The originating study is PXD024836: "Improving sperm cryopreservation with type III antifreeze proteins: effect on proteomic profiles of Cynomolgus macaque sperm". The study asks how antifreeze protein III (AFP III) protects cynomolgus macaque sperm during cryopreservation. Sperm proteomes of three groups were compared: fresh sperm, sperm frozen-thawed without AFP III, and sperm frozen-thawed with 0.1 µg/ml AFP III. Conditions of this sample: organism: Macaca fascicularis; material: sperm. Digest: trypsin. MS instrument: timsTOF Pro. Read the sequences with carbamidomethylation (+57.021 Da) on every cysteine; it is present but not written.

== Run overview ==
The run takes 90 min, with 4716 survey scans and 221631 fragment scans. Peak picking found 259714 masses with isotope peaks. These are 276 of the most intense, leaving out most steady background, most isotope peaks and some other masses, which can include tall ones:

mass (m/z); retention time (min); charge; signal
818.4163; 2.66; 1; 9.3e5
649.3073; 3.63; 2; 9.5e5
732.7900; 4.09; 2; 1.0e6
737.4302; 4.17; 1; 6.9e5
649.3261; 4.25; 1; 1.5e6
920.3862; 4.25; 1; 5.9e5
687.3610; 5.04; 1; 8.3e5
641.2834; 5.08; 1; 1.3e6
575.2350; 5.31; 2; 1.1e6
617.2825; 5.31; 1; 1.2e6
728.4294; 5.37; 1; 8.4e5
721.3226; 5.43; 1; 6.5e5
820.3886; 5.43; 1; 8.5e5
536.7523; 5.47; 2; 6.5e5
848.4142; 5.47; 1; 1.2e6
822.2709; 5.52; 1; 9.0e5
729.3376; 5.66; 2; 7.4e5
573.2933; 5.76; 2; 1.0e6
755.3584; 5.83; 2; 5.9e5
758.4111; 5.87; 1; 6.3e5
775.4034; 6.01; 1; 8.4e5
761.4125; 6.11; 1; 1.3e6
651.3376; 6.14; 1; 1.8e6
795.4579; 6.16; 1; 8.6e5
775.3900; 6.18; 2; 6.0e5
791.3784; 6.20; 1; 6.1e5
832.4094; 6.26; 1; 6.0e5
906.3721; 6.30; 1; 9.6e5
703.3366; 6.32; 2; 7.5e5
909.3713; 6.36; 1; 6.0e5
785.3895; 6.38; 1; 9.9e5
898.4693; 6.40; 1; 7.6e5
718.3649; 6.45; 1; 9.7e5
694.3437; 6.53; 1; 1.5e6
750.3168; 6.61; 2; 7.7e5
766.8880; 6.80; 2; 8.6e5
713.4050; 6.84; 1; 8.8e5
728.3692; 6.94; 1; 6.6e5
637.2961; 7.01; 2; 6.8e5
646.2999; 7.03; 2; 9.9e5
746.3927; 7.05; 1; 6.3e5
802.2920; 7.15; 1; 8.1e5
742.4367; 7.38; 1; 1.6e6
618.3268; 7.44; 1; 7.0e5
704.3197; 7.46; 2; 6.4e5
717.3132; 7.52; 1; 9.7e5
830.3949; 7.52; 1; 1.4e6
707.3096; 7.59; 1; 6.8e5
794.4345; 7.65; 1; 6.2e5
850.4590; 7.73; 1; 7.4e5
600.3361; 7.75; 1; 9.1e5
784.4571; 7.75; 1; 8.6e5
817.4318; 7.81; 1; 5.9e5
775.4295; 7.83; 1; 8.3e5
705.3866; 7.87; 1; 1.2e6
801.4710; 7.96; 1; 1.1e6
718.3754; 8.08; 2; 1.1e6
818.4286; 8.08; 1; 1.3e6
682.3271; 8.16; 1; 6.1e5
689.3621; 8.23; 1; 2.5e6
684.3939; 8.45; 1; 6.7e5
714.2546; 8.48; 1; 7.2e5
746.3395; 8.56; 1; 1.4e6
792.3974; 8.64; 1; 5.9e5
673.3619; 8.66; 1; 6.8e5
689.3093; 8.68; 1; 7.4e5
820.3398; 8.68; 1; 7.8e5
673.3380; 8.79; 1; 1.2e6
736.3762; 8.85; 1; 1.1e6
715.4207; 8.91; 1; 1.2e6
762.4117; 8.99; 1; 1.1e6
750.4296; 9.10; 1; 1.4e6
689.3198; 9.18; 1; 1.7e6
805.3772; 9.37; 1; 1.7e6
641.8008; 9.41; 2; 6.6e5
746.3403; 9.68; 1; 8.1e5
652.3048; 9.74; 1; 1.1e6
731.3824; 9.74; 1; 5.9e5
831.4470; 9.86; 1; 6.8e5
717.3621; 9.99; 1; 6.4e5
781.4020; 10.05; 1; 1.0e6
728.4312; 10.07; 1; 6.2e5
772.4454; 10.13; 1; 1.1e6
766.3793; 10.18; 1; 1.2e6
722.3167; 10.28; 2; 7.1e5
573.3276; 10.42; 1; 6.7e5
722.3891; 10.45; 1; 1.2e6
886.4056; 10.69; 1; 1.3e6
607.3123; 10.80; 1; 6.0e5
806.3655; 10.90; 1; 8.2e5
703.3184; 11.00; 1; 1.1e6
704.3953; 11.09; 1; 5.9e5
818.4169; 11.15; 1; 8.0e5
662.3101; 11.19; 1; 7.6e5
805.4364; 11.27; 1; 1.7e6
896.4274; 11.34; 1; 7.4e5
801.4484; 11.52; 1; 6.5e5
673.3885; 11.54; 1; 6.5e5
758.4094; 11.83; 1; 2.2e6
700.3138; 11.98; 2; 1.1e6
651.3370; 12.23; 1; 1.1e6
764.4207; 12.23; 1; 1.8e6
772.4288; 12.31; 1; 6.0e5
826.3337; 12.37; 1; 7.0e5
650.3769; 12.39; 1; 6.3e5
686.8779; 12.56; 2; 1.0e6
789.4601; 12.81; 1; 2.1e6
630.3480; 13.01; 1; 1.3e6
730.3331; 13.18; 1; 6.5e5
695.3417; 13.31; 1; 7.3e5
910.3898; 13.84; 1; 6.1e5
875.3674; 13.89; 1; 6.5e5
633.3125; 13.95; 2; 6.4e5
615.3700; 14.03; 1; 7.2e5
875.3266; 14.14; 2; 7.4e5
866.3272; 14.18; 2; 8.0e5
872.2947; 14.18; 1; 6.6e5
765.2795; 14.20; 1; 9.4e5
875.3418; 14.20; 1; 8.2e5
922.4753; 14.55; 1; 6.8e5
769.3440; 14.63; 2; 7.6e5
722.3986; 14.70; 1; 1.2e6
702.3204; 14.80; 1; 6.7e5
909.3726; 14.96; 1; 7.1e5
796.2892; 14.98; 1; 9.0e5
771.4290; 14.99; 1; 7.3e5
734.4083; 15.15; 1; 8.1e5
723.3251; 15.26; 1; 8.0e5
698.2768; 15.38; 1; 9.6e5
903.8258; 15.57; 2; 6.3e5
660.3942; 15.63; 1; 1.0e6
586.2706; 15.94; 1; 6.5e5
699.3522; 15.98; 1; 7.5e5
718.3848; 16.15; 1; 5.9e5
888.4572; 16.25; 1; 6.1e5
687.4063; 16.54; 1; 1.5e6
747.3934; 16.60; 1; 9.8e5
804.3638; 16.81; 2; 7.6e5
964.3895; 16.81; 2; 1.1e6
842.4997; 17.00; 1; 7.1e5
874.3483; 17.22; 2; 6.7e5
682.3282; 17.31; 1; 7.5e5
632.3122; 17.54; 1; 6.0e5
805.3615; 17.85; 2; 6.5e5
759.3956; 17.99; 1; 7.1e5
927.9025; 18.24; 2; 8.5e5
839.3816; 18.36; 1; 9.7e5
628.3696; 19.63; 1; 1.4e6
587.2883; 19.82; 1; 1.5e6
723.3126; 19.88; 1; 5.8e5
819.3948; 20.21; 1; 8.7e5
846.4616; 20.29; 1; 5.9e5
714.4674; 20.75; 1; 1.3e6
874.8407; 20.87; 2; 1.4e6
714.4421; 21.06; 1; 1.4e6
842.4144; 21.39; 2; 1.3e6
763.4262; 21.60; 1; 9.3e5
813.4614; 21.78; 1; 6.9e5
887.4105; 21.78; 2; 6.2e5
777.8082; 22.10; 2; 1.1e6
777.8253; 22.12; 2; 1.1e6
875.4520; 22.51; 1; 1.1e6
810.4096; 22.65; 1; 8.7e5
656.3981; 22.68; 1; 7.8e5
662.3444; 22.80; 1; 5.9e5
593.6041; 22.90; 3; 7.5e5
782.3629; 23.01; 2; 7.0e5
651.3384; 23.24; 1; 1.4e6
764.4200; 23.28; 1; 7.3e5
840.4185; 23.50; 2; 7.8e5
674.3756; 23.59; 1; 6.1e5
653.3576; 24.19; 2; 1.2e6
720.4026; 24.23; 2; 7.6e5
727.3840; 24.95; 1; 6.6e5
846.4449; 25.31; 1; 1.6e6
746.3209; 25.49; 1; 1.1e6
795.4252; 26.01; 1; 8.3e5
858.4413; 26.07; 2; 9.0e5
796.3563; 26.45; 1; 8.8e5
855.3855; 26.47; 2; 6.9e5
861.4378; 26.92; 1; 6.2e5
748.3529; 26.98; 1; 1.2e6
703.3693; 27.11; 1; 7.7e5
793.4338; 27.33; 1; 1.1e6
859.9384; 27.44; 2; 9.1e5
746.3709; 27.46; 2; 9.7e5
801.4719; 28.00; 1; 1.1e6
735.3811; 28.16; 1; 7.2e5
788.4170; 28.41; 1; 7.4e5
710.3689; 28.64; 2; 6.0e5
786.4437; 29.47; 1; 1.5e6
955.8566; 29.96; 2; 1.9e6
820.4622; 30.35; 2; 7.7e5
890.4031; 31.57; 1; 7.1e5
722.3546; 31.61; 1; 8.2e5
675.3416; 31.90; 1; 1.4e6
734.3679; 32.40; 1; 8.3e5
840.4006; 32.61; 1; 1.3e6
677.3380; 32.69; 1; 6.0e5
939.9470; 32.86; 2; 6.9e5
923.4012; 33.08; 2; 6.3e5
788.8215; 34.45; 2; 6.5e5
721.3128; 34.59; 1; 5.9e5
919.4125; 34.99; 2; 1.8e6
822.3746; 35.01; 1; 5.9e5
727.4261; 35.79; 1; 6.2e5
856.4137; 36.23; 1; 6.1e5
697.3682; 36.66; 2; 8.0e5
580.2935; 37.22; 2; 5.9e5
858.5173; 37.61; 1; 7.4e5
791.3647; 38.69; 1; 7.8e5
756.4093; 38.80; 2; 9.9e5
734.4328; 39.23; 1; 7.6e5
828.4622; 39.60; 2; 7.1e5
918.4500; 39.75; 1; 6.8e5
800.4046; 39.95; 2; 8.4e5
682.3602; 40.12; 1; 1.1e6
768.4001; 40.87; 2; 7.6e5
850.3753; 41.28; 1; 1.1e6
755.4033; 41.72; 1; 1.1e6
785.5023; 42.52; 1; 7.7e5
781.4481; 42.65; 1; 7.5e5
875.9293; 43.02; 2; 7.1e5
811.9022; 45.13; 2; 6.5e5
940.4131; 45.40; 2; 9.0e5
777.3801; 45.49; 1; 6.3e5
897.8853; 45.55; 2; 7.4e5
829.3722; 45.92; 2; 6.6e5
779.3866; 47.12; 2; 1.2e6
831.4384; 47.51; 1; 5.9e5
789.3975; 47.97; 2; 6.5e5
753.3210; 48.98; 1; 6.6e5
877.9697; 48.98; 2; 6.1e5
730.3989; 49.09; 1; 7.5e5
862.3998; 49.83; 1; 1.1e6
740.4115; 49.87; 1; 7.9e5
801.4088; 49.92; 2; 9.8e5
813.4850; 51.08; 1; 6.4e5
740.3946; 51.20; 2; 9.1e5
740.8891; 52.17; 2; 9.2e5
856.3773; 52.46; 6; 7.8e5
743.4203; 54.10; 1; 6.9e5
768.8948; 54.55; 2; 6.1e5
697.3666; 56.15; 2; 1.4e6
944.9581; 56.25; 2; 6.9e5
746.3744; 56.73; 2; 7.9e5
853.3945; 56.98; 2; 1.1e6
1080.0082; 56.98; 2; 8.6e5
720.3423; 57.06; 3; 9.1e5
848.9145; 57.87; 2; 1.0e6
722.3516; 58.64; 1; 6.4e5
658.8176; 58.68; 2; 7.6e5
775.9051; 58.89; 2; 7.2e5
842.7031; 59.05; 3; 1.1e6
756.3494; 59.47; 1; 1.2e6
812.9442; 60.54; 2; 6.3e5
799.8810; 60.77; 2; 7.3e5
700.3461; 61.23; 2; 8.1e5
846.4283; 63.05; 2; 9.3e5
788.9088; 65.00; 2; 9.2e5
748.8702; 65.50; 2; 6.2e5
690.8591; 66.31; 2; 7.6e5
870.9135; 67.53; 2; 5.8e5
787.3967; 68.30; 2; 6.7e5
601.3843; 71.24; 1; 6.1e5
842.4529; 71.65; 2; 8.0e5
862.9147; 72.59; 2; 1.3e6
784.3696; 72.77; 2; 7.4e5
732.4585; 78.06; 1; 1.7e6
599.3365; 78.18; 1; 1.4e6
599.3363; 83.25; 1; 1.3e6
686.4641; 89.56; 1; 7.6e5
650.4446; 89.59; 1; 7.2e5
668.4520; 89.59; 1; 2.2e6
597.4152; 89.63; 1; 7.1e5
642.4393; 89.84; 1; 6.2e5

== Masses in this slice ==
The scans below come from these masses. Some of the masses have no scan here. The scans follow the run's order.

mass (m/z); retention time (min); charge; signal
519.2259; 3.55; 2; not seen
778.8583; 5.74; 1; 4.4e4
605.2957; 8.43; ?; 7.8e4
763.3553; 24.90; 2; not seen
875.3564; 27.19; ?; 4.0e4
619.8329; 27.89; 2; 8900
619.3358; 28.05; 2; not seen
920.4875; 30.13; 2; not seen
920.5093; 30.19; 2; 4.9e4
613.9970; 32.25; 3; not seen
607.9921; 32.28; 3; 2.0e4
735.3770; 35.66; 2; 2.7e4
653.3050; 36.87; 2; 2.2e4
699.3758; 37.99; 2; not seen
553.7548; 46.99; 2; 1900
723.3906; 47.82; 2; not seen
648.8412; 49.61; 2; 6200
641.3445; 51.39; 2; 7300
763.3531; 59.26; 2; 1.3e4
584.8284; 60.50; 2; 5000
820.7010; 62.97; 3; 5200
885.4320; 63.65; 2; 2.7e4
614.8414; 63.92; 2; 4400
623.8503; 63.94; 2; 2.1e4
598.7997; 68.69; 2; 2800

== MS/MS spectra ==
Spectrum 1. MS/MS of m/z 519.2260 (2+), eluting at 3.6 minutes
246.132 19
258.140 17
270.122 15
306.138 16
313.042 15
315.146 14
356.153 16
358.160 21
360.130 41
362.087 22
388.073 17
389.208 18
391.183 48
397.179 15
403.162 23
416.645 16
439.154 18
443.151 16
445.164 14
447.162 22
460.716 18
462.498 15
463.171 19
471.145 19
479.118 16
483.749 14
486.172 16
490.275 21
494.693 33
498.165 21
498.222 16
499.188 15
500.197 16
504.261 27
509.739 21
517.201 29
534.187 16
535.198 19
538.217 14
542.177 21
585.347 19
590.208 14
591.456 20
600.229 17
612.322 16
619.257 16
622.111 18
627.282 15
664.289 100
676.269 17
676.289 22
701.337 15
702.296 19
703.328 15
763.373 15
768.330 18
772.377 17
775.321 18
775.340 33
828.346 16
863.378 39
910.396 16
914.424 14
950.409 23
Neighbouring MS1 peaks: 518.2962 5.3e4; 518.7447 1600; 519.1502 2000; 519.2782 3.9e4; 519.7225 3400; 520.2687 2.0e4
Plausible peptides: {"SSAQCIDEK": 0.98}
Fragment matches: y2-H2O+ (258.140), b4-H2O+ (356.153), AQC internal (360.130), y3+ (391.183), SAQC internal (447.162), y4+ (504.261), QCID internal (517.201), b5+ (534.187), y5+ (664.289), y6-NH3+ (775.321), y7+ (863.378), y8+ (950.409)

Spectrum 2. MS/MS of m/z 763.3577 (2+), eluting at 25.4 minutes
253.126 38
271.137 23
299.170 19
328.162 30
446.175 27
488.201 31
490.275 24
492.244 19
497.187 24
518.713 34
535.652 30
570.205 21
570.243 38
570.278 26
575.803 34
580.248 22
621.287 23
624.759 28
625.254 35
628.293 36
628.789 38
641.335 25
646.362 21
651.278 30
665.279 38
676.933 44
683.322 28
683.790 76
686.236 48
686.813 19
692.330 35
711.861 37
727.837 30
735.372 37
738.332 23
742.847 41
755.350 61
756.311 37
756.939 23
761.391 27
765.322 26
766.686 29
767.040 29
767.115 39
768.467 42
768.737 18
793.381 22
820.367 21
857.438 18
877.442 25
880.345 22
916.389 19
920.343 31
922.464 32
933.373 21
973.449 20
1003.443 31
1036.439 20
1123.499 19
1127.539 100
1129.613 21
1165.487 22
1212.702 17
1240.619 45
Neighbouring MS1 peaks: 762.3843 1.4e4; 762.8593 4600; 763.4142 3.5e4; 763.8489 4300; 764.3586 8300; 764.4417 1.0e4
Plausible peptides: {"AAQEGGHNDGVETIK": 0.99}
Fragment matches: b3-H2O+ (253.126), b3+ (271.137), y4+ (490.275), b6-NH3+ (497.187), b11++ (518.713), b13-H2O++ (624.759), b13-NH3++ (625.254), y12++ (628.293), y12++ iso1 (628.789), y6+ (646.362), b7+ (651.278), y13-H2O++ (683.322), y13++ (692.330), y14++ (727.837), y7+ (761.391), b8+ (765.322), y8-H2O+ (857.438), b9+ (880.345), b10-NH3+ (920.343), b11+ (1036.439), b12+ (1165.487)

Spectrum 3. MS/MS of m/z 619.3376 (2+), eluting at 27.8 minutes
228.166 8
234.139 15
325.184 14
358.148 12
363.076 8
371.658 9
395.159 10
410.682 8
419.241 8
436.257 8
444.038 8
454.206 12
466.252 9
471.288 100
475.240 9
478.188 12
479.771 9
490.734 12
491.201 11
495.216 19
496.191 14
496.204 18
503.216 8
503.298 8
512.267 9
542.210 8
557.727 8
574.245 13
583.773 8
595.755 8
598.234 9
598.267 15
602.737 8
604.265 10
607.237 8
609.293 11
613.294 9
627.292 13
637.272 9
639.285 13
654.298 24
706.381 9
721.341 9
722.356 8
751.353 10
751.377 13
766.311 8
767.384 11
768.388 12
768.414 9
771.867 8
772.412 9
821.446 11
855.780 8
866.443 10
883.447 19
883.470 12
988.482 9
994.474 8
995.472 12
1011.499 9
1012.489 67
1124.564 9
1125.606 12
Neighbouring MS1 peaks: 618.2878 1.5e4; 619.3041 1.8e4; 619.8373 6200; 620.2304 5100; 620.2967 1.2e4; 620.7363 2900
Plausible peptides: unknown

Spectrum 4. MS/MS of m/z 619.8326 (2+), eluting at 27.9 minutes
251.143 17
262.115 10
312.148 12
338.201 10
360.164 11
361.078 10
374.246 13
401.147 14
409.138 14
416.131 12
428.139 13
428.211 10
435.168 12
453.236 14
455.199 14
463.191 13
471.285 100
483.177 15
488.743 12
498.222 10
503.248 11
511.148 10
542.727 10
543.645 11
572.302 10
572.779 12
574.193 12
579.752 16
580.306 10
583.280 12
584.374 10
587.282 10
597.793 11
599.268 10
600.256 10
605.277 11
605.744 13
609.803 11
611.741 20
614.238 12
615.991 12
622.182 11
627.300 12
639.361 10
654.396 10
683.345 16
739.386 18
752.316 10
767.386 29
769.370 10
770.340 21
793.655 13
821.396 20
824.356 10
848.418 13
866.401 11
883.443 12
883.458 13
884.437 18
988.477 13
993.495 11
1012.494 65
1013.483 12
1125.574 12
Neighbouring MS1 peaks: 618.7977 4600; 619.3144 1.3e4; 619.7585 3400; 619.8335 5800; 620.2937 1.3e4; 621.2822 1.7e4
Plausible peptides: {"ILEDN(-17.03)SIPQVK": 0.70}
Fragment matches: b3-H2O+ (338.201), y3+ (374.246), b4-H2O+ (453.236), y4+ (471.285), y5+ (584.374), b8-NH3+ (848.418), y8+ (883.458), b9+ (993.495), y9+ (1012.494), y10+ (1125.574)

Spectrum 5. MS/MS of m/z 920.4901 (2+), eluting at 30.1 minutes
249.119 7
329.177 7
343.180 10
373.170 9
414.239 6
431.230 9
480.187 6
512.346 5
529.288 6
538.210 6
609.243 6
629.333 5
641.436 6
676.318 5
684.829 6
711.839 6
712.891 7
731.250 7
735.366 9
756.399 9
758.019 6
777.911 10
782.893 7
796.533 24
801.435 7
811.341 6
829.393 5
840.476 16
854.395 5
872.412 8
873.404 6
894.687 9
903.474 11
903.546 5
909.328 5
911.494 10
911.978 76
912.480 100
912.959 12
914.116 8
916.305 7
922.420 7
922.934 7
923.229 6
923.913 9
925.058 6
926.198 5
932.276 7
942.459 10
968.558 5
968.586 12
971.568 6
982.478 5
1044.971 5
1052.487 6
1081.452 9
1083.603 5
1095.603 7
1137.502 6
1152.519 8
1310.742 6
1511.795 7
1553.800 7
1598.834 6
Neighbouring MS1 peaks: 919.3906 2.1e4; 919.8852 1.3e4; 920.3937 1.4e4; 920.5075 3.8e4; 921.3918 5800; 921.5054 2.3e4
Plausible peptides: {"QLSSNVQDGDRPLGILK": 0.99}
Fragment matches: b3+ (329.177), b6+ (629.333), y13++ (712.891), y14++ (756.399), y7+ (796.533), b8-H2O+ (854.395), b8+ (872.412), parent-H2O++ (911.494), parent-NH3++ (911.978), parent-NH3++ iso1 (912.480), y9+ (968.586), y10+ (1083.603), y12+ (1310.742), y14+ (1511.795), y15+ (1598.834)

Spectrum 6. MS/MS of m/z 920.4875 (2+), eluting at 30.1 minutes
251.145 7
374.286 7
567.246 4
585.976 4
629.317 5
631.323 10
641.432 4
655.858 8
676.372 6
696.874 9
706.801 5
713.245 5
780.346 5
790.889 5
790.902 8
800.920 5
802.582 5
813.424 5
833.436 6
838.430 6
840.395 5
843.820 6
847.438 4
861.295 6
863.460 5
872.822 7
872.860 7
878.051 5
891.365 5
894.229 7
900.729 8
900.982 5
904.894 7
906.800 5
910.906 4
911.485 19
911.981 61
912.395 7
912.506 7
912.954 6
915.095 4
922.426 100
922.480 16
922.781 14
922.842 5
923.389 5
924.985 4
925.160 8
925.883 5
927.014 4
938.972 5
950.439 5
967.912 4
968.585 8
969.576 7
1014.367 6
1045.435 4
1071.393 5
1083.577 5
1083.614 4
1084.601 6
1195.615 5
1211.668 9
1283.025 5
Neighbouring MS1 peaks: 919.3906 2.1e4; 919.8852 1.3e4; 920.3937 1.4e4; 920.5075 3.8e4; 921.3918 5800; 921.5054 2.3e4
Plausible peptides: {"QLSSNVQDGDRPLGILK": 0.90}
Fragment matches: b6+ (629.317), b15++ (790.902), b16-H2O++ (838.430), b16++ (847.438), parent-H2O++ (911.485), parent-NH3++ (911.981), b9-NH3+ (912.395), y9+ (968.585), y10+ (1083.614), y11+ (1211.668)

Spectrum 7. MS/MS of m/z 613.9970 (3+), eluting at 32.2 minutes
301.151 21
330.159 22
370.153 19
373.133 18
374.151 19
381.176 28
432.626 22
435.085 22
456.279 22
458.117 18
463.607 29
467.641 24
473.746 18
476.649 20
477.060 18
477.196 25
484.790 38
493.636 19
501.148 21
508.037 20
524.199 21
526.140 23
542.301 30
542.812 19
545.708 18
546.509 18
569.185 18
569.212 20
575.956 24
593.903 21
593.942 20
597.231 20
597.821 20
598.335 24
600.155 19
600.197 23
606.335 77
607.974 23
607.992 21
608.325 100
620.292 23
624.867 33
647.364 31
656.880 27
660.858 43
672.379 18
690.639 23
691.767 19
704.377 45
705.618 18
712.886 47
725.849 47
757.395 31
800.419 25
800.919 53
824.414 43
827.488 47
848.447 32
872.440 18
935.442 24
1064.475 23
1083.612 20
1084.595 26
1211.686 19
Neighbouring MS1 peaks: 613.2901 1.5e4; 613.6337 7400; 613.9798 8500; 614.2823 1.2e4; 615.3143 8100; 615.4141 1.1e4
Plausible peptides: {"QLSSNVQDGDRPLGILK": 0.90}
Fragment matches: y8++ (456.279), y9++ (484.790), y10++ (542.301), y11-NH3++ (597.821), y11++ (606.335), parent-H2O+++ (607.992), parent-NH3+++ (608.325), y12-NH3++ (647.364), y13-NH3++ (704.377), y13++ (712.886), b14-NH3++ (725.849), b7+ (757.395), y10+ (1083.612), y11+ (1211.686)

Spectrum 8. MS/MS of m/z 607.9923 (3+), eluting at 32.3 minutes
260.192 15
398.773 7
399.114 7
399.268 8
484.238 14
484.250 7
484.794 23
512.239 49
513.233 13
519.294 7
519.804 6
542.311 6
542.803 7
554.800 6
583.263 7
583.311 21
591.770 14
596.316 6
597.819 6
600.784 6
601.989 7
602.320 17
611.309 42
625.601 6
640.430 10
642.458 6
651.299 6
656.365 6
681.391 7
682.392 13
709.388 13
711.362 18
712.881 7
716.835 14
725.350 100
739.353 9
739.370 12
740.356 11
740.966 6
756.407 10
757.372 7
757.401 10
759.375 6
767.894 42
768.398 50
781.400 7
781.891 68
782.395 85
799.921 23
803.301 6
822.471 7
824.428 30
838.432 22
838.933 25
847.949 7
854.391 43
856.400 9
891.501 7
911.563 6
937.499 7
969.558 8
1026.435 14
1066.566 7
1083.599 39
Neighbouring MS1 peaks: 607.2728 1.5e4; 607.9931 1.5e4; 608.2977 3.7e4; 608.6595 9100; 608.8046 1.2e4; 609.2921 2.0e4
Plausible peptides: {"QLS(-18.01)SNVQDGDRPLGILK": 0.40}
Fragment matches: y2+ (260.192), y7++ (398.773), y9++ (484.794), b5+ (512.239), y10++ (542.311), b11-NH3++ (583.263), a6+ (583.311), b11++ (591.770), y11-NH3++ (597.819), parent-H2O+++ (601.989), parent-NH3+++ (602.320), b6+ (611.309), y6+ (640.430), y13++ (712.881), b14-NH3++ (716.835), b14++ (725.350), b7+ (739.370), y14++ (756.407), b15++ (781.891), y15-NH3++ (782.395), b16++ (838.432), y16-NH3++ (838.933), b8+ (854.391), y8+ (911.563), b10+ (1026.435), y10-NH3+ (1066.566), y10+ (1083.599)

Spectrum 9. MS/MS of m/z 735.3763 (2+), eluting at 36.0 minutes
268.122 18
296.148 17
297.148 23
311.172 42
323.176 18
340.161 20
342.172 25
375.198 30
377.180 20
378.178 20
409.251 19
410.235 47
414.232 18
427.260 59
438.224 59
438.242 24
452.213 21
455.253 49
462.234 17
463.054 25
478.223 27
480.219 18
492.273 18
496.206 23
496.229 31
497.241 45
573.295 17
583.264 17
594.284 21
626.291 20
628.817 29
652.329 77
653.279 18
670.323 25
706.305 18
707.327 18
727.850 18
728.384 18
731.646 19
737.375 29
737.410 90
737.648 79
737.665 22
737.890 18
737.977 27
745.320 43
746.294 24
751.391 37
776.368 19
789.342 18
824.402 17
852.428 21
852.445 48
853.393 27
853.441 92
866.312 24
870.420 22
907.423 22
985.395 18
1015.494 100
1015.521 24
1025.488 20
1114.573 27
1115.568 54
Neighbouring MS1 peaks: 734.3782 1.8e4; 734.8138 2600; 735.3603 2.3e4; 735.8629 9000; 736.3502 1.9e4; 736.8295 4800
Plausible peptides: {"LGANVYTVGVADYK": 0.90}
Fragment matches: b5-NH3+ (438.242), b5+ (455.253), y4-H2O+ (478.223), y6+ (652.329), y13-NH3++ (670.323), y7+ (751.391), y8+ (852.445), y9+ (1015.521), y10+ (1114.573)

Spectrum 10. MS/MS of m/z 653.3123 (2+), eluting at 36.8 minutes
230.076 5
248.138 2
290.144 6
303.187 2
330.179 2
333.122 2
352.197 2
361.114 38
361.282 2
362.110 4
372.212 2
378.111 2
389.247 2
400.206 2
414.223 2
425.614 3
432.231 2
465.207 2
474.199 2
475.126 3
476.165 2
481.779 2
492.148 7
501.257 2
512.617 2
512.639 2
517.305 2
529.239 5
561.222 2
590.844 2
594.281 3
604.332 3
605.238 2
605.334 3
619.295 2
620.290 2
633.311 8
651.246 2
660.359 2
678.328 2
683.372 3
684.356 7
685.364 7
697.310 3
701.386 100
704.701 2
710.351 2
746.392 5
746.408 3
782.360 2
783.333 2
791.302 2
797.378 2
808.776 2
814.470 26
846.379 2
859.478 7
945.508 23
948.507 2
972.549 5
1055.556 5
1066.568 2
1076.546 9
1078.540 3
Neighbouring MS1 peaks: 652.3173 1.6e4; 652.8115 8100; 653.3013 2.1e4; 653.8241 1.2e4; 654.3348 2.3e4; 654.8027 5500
Plausible peptides: {"NDMMLPSGALTR": 0.99}
Fragment matches: b2+ (230.076), a3+ (333.122), b3+ (361.114), DMM internal (378.111), y3+ (389.247), b4-NH3+ (475.126), b4+ (492.148), y5+ (517.305), y6+ (604.332), b5+ (605.238), y7-H2O+ (683.372), y7-NH3+ (684.356), y7+ (701.386), y8+ (814.470), y9+ (945.508), y10+ (1076.546)

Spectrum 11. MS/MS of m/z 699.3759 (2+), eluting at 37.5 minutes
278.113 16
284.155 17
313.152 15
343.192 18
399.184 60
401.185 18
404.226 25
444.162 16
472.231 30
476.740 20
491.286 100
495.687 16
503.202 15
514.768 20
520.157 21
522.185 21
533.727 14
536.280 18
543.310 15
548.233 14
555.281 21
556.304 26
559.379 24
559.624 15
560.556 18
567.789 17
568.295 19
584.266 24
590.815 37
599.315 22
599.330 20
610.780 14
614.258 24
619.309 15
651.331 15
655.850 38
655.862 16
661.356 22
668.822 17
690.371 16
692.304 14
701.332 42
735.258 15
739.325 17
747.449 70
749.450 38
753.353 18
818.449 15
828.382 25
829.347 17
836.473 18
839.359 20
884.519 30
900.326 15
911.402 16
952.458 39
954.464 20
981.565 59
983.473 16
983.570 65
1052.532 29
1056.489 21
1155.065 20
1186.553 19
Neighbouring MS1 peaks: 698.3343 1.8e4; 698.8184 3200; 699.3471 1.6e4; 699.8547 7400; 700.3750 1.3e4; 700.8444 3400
Plausible peptides: {"SLSEPHSTLVTVK": 0.99}
Fragment matches: b4-H2O+ (399.184), b9++ (476.740), y9++ (491.286), PHSTL internal (536.280), y5+ (559.379), b11-H2O++ (567.789), b11-H2O++ iso1 (568.295), y11-NH3++ (590.815), y11++ (599.330), y12++ (655.862), parent-H2O++ (690.371), y7+ (747.449), y8+ (884.519), b9+ (952.458), y9+ (981.565)

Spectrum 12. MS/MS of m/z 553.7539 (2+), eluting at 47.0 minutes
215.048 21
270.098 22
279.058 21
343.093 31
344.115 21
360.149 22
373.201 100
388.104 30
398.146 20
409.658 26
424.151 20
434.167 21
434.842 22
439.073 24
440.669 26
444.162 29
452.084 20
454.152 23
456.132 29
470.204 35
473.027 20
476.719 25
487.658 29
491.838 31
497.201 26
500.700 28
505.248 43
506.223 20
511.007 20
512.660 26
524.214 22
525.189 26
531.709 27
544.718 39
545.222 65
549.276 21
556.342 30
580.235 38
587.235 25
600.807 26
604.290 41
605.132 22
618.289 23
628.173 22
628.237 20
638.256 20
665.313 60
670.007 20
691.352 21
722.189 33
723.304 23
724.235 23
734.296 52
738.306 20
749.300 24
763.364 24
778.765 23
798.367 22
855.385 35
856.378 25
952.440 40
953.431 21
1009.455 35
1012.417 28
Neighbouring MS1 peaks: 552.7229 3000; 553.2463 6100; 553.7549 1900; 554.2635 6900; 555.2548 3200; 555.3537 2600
Plausible peptides: {"PGPGDYFPEK": 0.99}
Fragment matches: y3+ (373.201), y8++ (476.719), b6+ (587.235), y5-H2O+ (665.313), b7+ (734.296), y6+ (798.367), y7+ (855.385), y8+ (952.440), y9+ (1009.455)

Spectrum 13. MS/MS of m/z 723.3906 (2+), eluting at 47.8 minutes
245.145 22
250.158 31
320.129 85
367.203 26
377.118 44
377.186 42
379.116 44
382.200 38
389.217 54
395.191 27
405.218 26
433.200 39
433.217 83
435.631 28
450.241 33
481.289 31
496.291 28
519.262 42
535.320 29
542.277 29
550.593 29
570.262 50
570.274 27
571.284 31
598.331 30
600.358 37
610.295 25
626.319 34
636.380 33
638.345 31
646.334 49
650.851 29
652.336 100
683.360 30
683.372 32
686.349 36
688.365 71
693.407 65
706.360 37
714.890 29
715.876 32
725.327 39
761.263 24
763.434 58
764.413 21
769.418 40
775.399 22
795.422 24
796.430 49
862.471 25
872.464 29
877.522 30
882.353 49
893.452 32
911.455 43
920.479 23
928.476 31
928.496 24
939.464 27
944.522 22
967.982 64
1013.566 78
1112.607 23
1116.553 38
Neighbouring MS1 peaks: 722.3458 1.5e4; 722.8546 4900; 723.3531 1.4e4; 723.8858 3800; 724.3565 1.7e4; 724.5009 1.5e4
Plausible peptides: {"(-17.03)-QHAIHIIDFGLAK": 0.90}
Fragment matches: b3+ (320.129), FGLA internal (389.217), b4+ (433.217), y5+ (535.320), a5+ (542.277), b5+ (570.274), b6+ (683.360), parent-NH3++ (714.890), y7+ (763.434), b7+ (796.430), b8-H2O+ (893.452), b8+ (911.455), y9+ (1013.566)

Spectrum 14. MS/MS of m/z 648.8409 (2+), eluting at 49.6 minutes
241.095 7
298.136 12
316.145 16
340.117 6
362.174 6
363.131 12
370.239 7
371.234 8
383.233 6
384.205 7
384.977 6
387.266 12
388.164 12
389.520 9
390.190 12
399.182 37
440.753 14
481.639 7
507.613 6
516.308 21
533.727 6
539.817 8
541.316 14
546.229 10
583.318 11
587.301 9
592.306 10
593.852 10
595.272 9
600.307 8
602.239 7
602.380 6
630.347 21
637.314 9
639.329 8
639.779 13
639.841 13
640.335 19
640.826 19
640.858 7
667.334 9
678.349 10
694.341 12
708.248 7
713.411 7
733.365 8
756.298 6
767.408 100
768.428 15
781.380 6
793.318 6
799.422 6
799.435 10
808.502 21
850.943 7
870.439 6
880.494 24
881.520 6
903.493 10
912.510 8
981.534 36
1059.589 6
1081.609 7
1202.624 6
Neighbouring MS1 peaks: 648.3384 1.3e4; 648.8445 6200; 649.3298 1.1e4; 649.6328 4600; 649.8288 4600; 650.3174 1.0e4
Plausible peptides: {"DTVTIHNEVLR": 0.99}
Fragment matches: b3-H2O+ (298.136), b3+ (316.145), y3-NH3+ (370.239), y6++ (384.205), y3+ (387.266), b4-H2O+ (399.182), y7++ (440.753), y4+ (516.308), y5+ (630.347), parent-H2O++ (639.841), parent-NH3++ (640.335), b6+ (667.334), y6+ (767.408), b7+ (781.380), y7+ (880.494), y8+ (981.534)

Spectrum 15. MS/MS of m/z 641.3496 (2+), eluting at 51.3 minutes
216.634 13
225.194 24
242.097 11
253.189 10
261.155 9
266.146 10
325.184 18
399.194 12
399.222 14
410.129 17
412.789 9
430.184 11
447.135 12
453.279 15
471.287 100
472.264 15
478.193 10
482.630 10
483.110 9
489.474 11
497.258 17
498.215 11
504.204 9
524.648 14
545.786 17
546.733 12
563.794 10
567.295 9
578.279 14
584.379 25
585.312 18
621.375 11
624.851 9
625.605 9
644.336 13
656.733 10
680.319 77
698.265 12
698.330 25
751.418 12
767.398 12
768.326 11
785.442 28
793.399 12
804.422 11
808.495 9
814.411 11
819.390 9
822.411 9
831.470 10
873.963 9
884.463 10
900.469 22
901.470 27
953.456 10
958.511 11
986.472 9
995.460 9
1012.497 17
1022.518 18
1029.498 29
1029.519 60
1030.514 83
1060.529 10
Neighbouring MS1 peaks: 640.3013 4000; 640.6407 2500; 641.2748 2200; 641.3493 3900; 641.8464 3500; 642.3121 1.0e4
Plausible peptides: {"(+26.02)-ILEDNSIPQVK": 0.90}
Fragment matches: a2+ (225.194), b2+ (253.189), PQV internal (325.184), y4-H2O+ (453.279), y4+ (471.287), b4+ (497.258), y5+ (584.379), b6-H2O+ (680.319), b6+ (698.330), y7+ (785.442), b7-H2O+ (793.399), y8+ (900.469), y9-NH3+ (1012.497), y9+ (1029.519)

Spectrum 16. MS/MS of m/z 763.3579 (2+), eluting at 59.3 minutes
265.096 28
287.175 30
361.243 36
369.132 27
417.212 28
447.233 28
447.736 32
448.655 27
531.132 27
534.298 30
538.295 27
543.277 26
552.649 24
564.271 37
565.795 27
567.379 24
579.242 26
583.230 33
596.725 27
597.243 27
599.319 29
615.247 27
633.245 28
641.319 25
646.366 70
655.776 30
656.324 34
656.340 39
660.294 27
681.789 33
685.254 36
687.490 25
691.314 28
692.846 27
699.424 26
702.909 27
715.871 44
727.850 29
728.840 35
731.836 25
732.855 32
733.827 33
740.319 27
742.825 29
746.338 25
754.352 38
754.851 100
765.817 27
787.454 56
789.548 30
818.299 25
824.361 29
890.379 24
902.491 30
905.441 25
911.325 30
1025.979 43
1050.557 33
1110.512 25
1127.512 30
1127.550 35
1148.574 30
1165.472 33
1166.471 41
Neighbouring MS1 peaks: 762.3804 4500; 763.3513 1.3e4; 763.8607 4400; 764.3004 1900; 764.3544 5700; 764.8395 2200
Plausible peptides: no peptide assigned

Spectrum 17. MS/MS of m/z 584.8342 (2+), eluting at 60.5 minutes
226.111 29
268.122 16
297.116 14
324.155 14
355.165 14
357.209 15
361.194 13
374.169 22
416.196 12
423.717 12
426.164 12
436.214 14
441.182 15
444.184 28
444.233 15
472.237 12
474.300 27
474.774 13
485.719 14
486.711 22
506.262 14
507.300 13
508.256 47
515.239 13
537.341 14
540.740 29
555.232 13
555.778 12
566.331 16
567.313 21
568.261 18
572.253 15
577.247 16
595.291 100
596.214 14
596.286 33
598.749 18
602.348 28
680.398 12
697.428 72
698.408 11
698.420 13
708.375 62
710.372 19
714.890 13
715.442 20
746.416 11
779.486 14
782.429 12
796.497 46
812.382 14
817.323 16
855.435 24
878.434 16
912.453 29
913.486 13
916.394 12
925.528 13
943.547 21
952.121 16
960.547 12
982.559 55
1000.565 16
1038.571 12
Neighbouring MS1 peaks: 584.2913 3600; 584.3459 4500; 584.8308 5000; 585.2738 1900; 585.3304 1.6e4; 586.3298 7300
Plausible peptides: no peptide assigned

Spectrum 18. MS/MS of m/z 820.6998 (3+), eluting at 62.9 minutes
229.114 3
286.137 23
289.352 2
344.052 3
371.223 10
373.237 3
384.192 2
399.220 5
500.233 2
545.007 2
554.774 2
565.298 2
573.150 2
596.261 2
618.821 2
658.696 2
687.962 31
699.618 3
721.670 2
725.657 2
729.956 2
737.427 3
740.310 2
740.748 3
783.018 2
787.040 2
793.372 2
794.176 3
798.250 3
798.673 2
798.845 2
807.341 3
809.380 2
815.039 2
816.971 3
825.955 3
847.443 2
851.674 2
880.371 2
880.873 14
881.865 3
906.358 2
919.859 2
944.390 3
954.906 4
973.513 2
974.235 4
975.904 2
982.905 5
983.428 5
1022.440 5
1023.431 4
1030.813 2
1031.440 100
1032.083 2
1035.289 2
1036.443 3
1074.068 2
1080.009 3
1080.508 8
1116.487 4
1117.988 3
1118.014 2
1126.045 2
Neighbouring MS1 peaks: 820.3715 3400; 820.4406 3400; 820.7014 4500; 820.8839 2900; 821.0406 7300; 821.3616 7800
Plausible peptides: {"DLGLPGFFPSQEHEATWEDER": 0.90}
Fragment matches: b2+ (229.114), b3+ (286.137), a4+ (371.223), b4+ (399.220), y18+++ (725.657), y13-NH3++ (798.845), y13++ (807.341), parent-NH3+++ (815.039), b8+ (847.443), y14++ (880.873), y16++ (982.905), y17-H2O++ (1022.440), y17++ (1031.440), y19++ (1116.487)

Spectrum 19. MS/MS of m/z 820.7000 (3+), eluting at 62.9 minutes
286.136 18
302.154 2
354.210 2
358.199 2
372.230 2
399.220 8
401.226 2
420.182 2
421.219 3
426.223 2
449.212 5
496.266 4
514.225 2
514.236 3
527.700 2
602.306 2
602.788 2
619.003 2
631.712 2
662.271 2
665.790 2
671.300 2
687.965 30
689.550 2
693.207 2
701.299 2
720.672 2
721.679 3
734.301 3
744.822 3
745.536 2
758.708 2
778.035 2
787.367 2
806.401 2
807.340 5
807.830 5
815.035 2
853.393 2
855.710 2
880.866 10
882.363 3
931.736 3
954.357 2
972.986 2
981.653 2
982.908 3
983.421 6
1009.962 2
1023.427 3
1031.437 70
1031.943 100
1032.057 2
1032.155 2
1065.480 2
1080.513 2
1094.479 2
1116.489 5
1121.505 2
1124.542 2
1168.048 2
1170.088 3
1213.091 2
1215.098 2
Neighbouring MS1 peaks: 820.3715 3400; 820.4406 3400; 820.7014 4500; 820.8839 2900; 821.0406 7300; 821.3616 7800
Same precursor as scan 18 and at about the same time. Recurring here: scan 18's b3+, b4+, y13++, y14++, y16++, y17++ and y19++.
Plausible peptides: {"DLGLPGFFPSQEHEATWEDER": 0.90}
Fragment matches: b3+ (286.136), b4+ (399.220), PGFF internal (449.212), b5+ (496.266), y5+ (734.301), y13++ (807.340), y14++ (880.866), y16++ (982.908), y17++ (1031.437), y17++ iso1 (1031.943), y19++ (1116.489)

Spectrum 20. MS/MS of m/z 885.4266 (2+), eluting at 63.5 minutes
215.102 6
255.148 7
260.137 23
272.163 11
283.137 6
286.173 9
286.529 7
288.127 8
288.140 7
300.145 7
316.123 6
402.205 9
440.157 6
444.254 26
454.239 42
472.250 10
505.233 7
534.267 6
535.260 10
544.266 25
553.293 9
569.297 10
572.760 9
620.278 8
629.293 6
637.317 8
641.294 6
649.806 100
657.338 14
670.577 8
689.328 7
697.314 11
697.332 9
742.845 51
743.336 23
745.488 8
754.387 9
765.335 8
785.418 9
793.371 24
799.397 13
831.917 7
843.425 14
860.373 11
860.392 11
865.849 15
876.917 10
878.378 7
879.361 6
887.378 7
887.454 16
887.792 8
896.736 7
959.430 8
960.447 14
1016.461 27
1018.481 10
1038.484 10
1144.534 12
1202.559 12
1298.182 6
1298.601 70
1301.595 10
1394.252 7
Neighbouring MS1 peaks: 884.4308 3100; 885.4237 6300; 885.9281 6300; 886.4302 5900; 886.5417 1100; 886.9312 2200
Plausible peptides: {"ALTWPGQGVYYDFPR": 0.99}
Fragment matches: y2-NH3+ (255.148), PGQ internal (283.137), b3+ (286.173), y3-NH3+ (402.205), a4+ (444.254), b4-H2O+ (454.239), b4+ (472.250), y4+ (534.267), b5+ (569.297), y9++ (572.760), y11-NH3++ (641.294), y11++ (649.806), y5+ (697.332), y12++ (742.845), b7+ (754.387), y13++ (793.371), y6+ (860.392), parent-NH3++ (876.917), y8+ (1016.461), y9+ (1144.534), y11+ (1298.601)

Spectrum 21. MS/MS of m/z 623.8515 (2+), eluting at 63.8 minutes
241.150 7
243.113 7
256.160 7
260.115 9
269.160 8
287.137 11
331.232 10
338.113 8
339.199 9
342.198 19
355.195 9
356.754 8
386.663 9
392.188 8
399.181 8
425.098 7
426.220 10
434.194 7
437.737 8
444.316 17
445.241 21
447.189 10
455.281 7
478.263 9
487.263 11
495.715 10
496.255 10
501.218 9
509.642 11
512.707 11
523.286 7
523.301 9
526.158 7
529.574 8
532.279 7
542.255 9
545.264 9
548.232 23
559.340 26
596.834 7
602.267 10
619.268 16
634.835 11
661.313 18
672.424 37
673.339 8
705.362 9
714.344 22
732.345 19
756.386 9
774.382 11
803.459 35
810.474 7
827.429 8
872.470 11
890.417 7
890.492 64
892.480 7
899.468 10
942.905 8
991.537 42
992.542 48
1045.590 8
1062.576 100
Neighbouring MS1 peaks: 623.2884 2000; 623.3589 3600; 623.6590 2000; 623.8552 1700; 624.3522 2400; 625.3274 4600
Plausible peptides: {"ALATSMLDILAK": 0.99}
Fragment matches: b3+ (256.160), y3+ (331.232), b4-H2O+ (339.199), LDI internal (342.198), y4+ (444.316), SMLD internal (447.189), LDIL internal (455.281), y9-H2O++ (487.263), y10-NH3++ (523.286), y5+ (559.340), y6+ (672.424), y7+ (803.459), y8-H2O+ (872.470), y8+ (890.492), y9+ (991.537), y9+ iso1 (992.542), y10+ (1062.576)

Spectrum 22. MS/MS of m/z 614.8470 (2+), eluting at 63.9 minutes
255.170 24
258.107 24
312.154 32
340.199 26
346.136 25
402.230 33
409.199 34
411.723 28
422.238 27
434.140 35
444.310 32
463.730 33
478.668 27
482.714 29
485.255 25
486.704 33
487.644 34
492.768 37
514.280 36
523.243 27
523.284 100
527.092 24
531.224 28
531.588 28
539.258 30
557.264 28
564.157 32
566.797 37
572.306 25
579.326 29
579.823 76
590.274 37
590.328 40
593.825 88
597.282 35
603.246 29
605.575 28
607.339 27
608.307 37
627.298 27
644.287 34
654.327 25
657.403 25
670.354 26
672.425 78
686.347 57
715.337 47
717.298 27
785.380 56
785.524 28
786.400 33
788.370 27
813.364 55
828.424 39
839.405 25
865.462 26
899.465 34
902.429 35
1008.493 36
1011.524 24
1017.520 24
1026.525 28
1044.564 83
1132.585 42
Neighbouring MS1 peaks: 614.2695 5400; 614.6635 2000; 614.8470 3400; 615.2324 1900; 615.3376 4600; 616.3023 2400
Relative to scan 21, this peptide measures about 18.01 Da lighter. Shared peaks include that scan's y4+ and y6+. Moved by the same mass: that scan's y10+ to 1044.564.
Plausible peptides: {"ALAT(-18.01)SMLDILAK": 0.50, "ALATS(-18.01)MLDILAK": 0.35}
The fragments leave the site open.
Fragment matches, taking the likeliest candidate: y7++ (402.230), y4+ (444.310), y10-NH3++ (514.280), b6-H2O+ (539.258), b6+ (557.264), y11++ (579.326), b7+ (670.354), y6+ (672.425), b8+ (785.380), b10+ (1011.524), y10+ (1044.564)

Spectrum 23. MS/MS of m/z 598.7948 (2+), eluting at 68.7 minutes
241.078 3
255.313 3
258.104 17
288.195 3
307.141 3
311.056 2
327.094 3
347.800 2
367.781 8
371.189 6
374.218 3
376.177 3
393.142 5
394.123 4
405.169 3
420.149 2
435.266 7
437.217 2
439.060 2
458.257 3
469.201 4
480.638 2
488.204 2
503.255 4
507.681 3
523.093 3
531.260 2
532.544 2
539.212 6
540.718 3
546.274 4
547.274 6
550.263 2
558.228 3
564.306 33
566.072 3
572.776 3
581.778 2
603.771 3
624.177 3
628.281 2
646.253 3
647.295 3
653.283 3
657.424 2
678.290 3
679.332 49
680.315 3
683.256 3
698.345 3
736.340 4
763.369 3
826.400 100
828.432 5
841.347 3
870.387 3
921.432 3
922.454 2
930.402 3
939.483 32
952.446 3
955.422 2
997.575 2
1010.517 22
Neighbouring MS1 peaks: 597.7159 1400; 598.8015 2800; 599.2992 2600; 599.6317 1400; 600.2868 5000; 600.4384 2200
Plausible peptides: {"DAALFDEFLR": 0.99}
Fragment matches: b3+ (258.104), b4+ (371.189), y3+ (435.266), y4-NH3+ (547.274), y4+ (564.306), y5+ (679.332), y6+ (826.400), y7-NH3+ (922.454), y7+ (939.483), y8+ (1010.517)

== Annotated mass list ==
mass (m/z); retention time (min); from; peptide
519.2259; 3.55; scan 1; SSAQCIDEK
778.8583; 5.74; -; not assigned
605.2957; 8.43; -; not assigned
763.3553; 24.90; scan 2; AAQEGGHNDGVETIK
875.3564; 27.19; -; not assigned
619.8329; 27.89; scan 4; ILEDN(-17.03)SIPQVK (uncertain)
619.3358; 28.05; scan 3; not assigned
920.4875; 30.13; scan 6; QLSSNVQDGDRPLGILK
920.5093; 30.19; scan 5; QLSSNVQDGDRPLGILK
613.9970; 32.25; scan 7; QLSSNVQDGDRPLGILK
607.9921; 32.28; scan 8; QLS(-18.01)SNVQDGDRPLGILK (only a guess)
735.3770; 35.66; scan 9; LGANVYTVGVADYK
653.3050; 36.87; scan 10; NDMMLPSGALTR
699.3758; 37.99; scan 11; SLSEPHSTLVTVK
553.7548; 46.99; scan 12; PGPGDYFPEK
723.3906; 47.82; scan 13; (-17.03)-QHAIHIIDFGLAK
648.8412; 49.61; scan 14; DTVTIHNEVLR
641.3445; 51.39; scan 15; (+26.02)-ILEDNSIPQVK
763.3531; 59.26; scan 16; not assigned
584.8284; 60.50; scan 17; not assigned
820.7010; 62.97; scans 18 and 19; DLGLPGFFPSQEHEATWEDER
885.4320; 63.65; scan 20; ALTWPGQGVYYDFPR
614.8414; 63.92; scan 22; ALAT(-18.01)SMLDILAK (site uncertain)
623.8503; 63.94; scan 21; ALATSMLDILAK
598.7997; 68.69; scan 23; DAALFDEFLR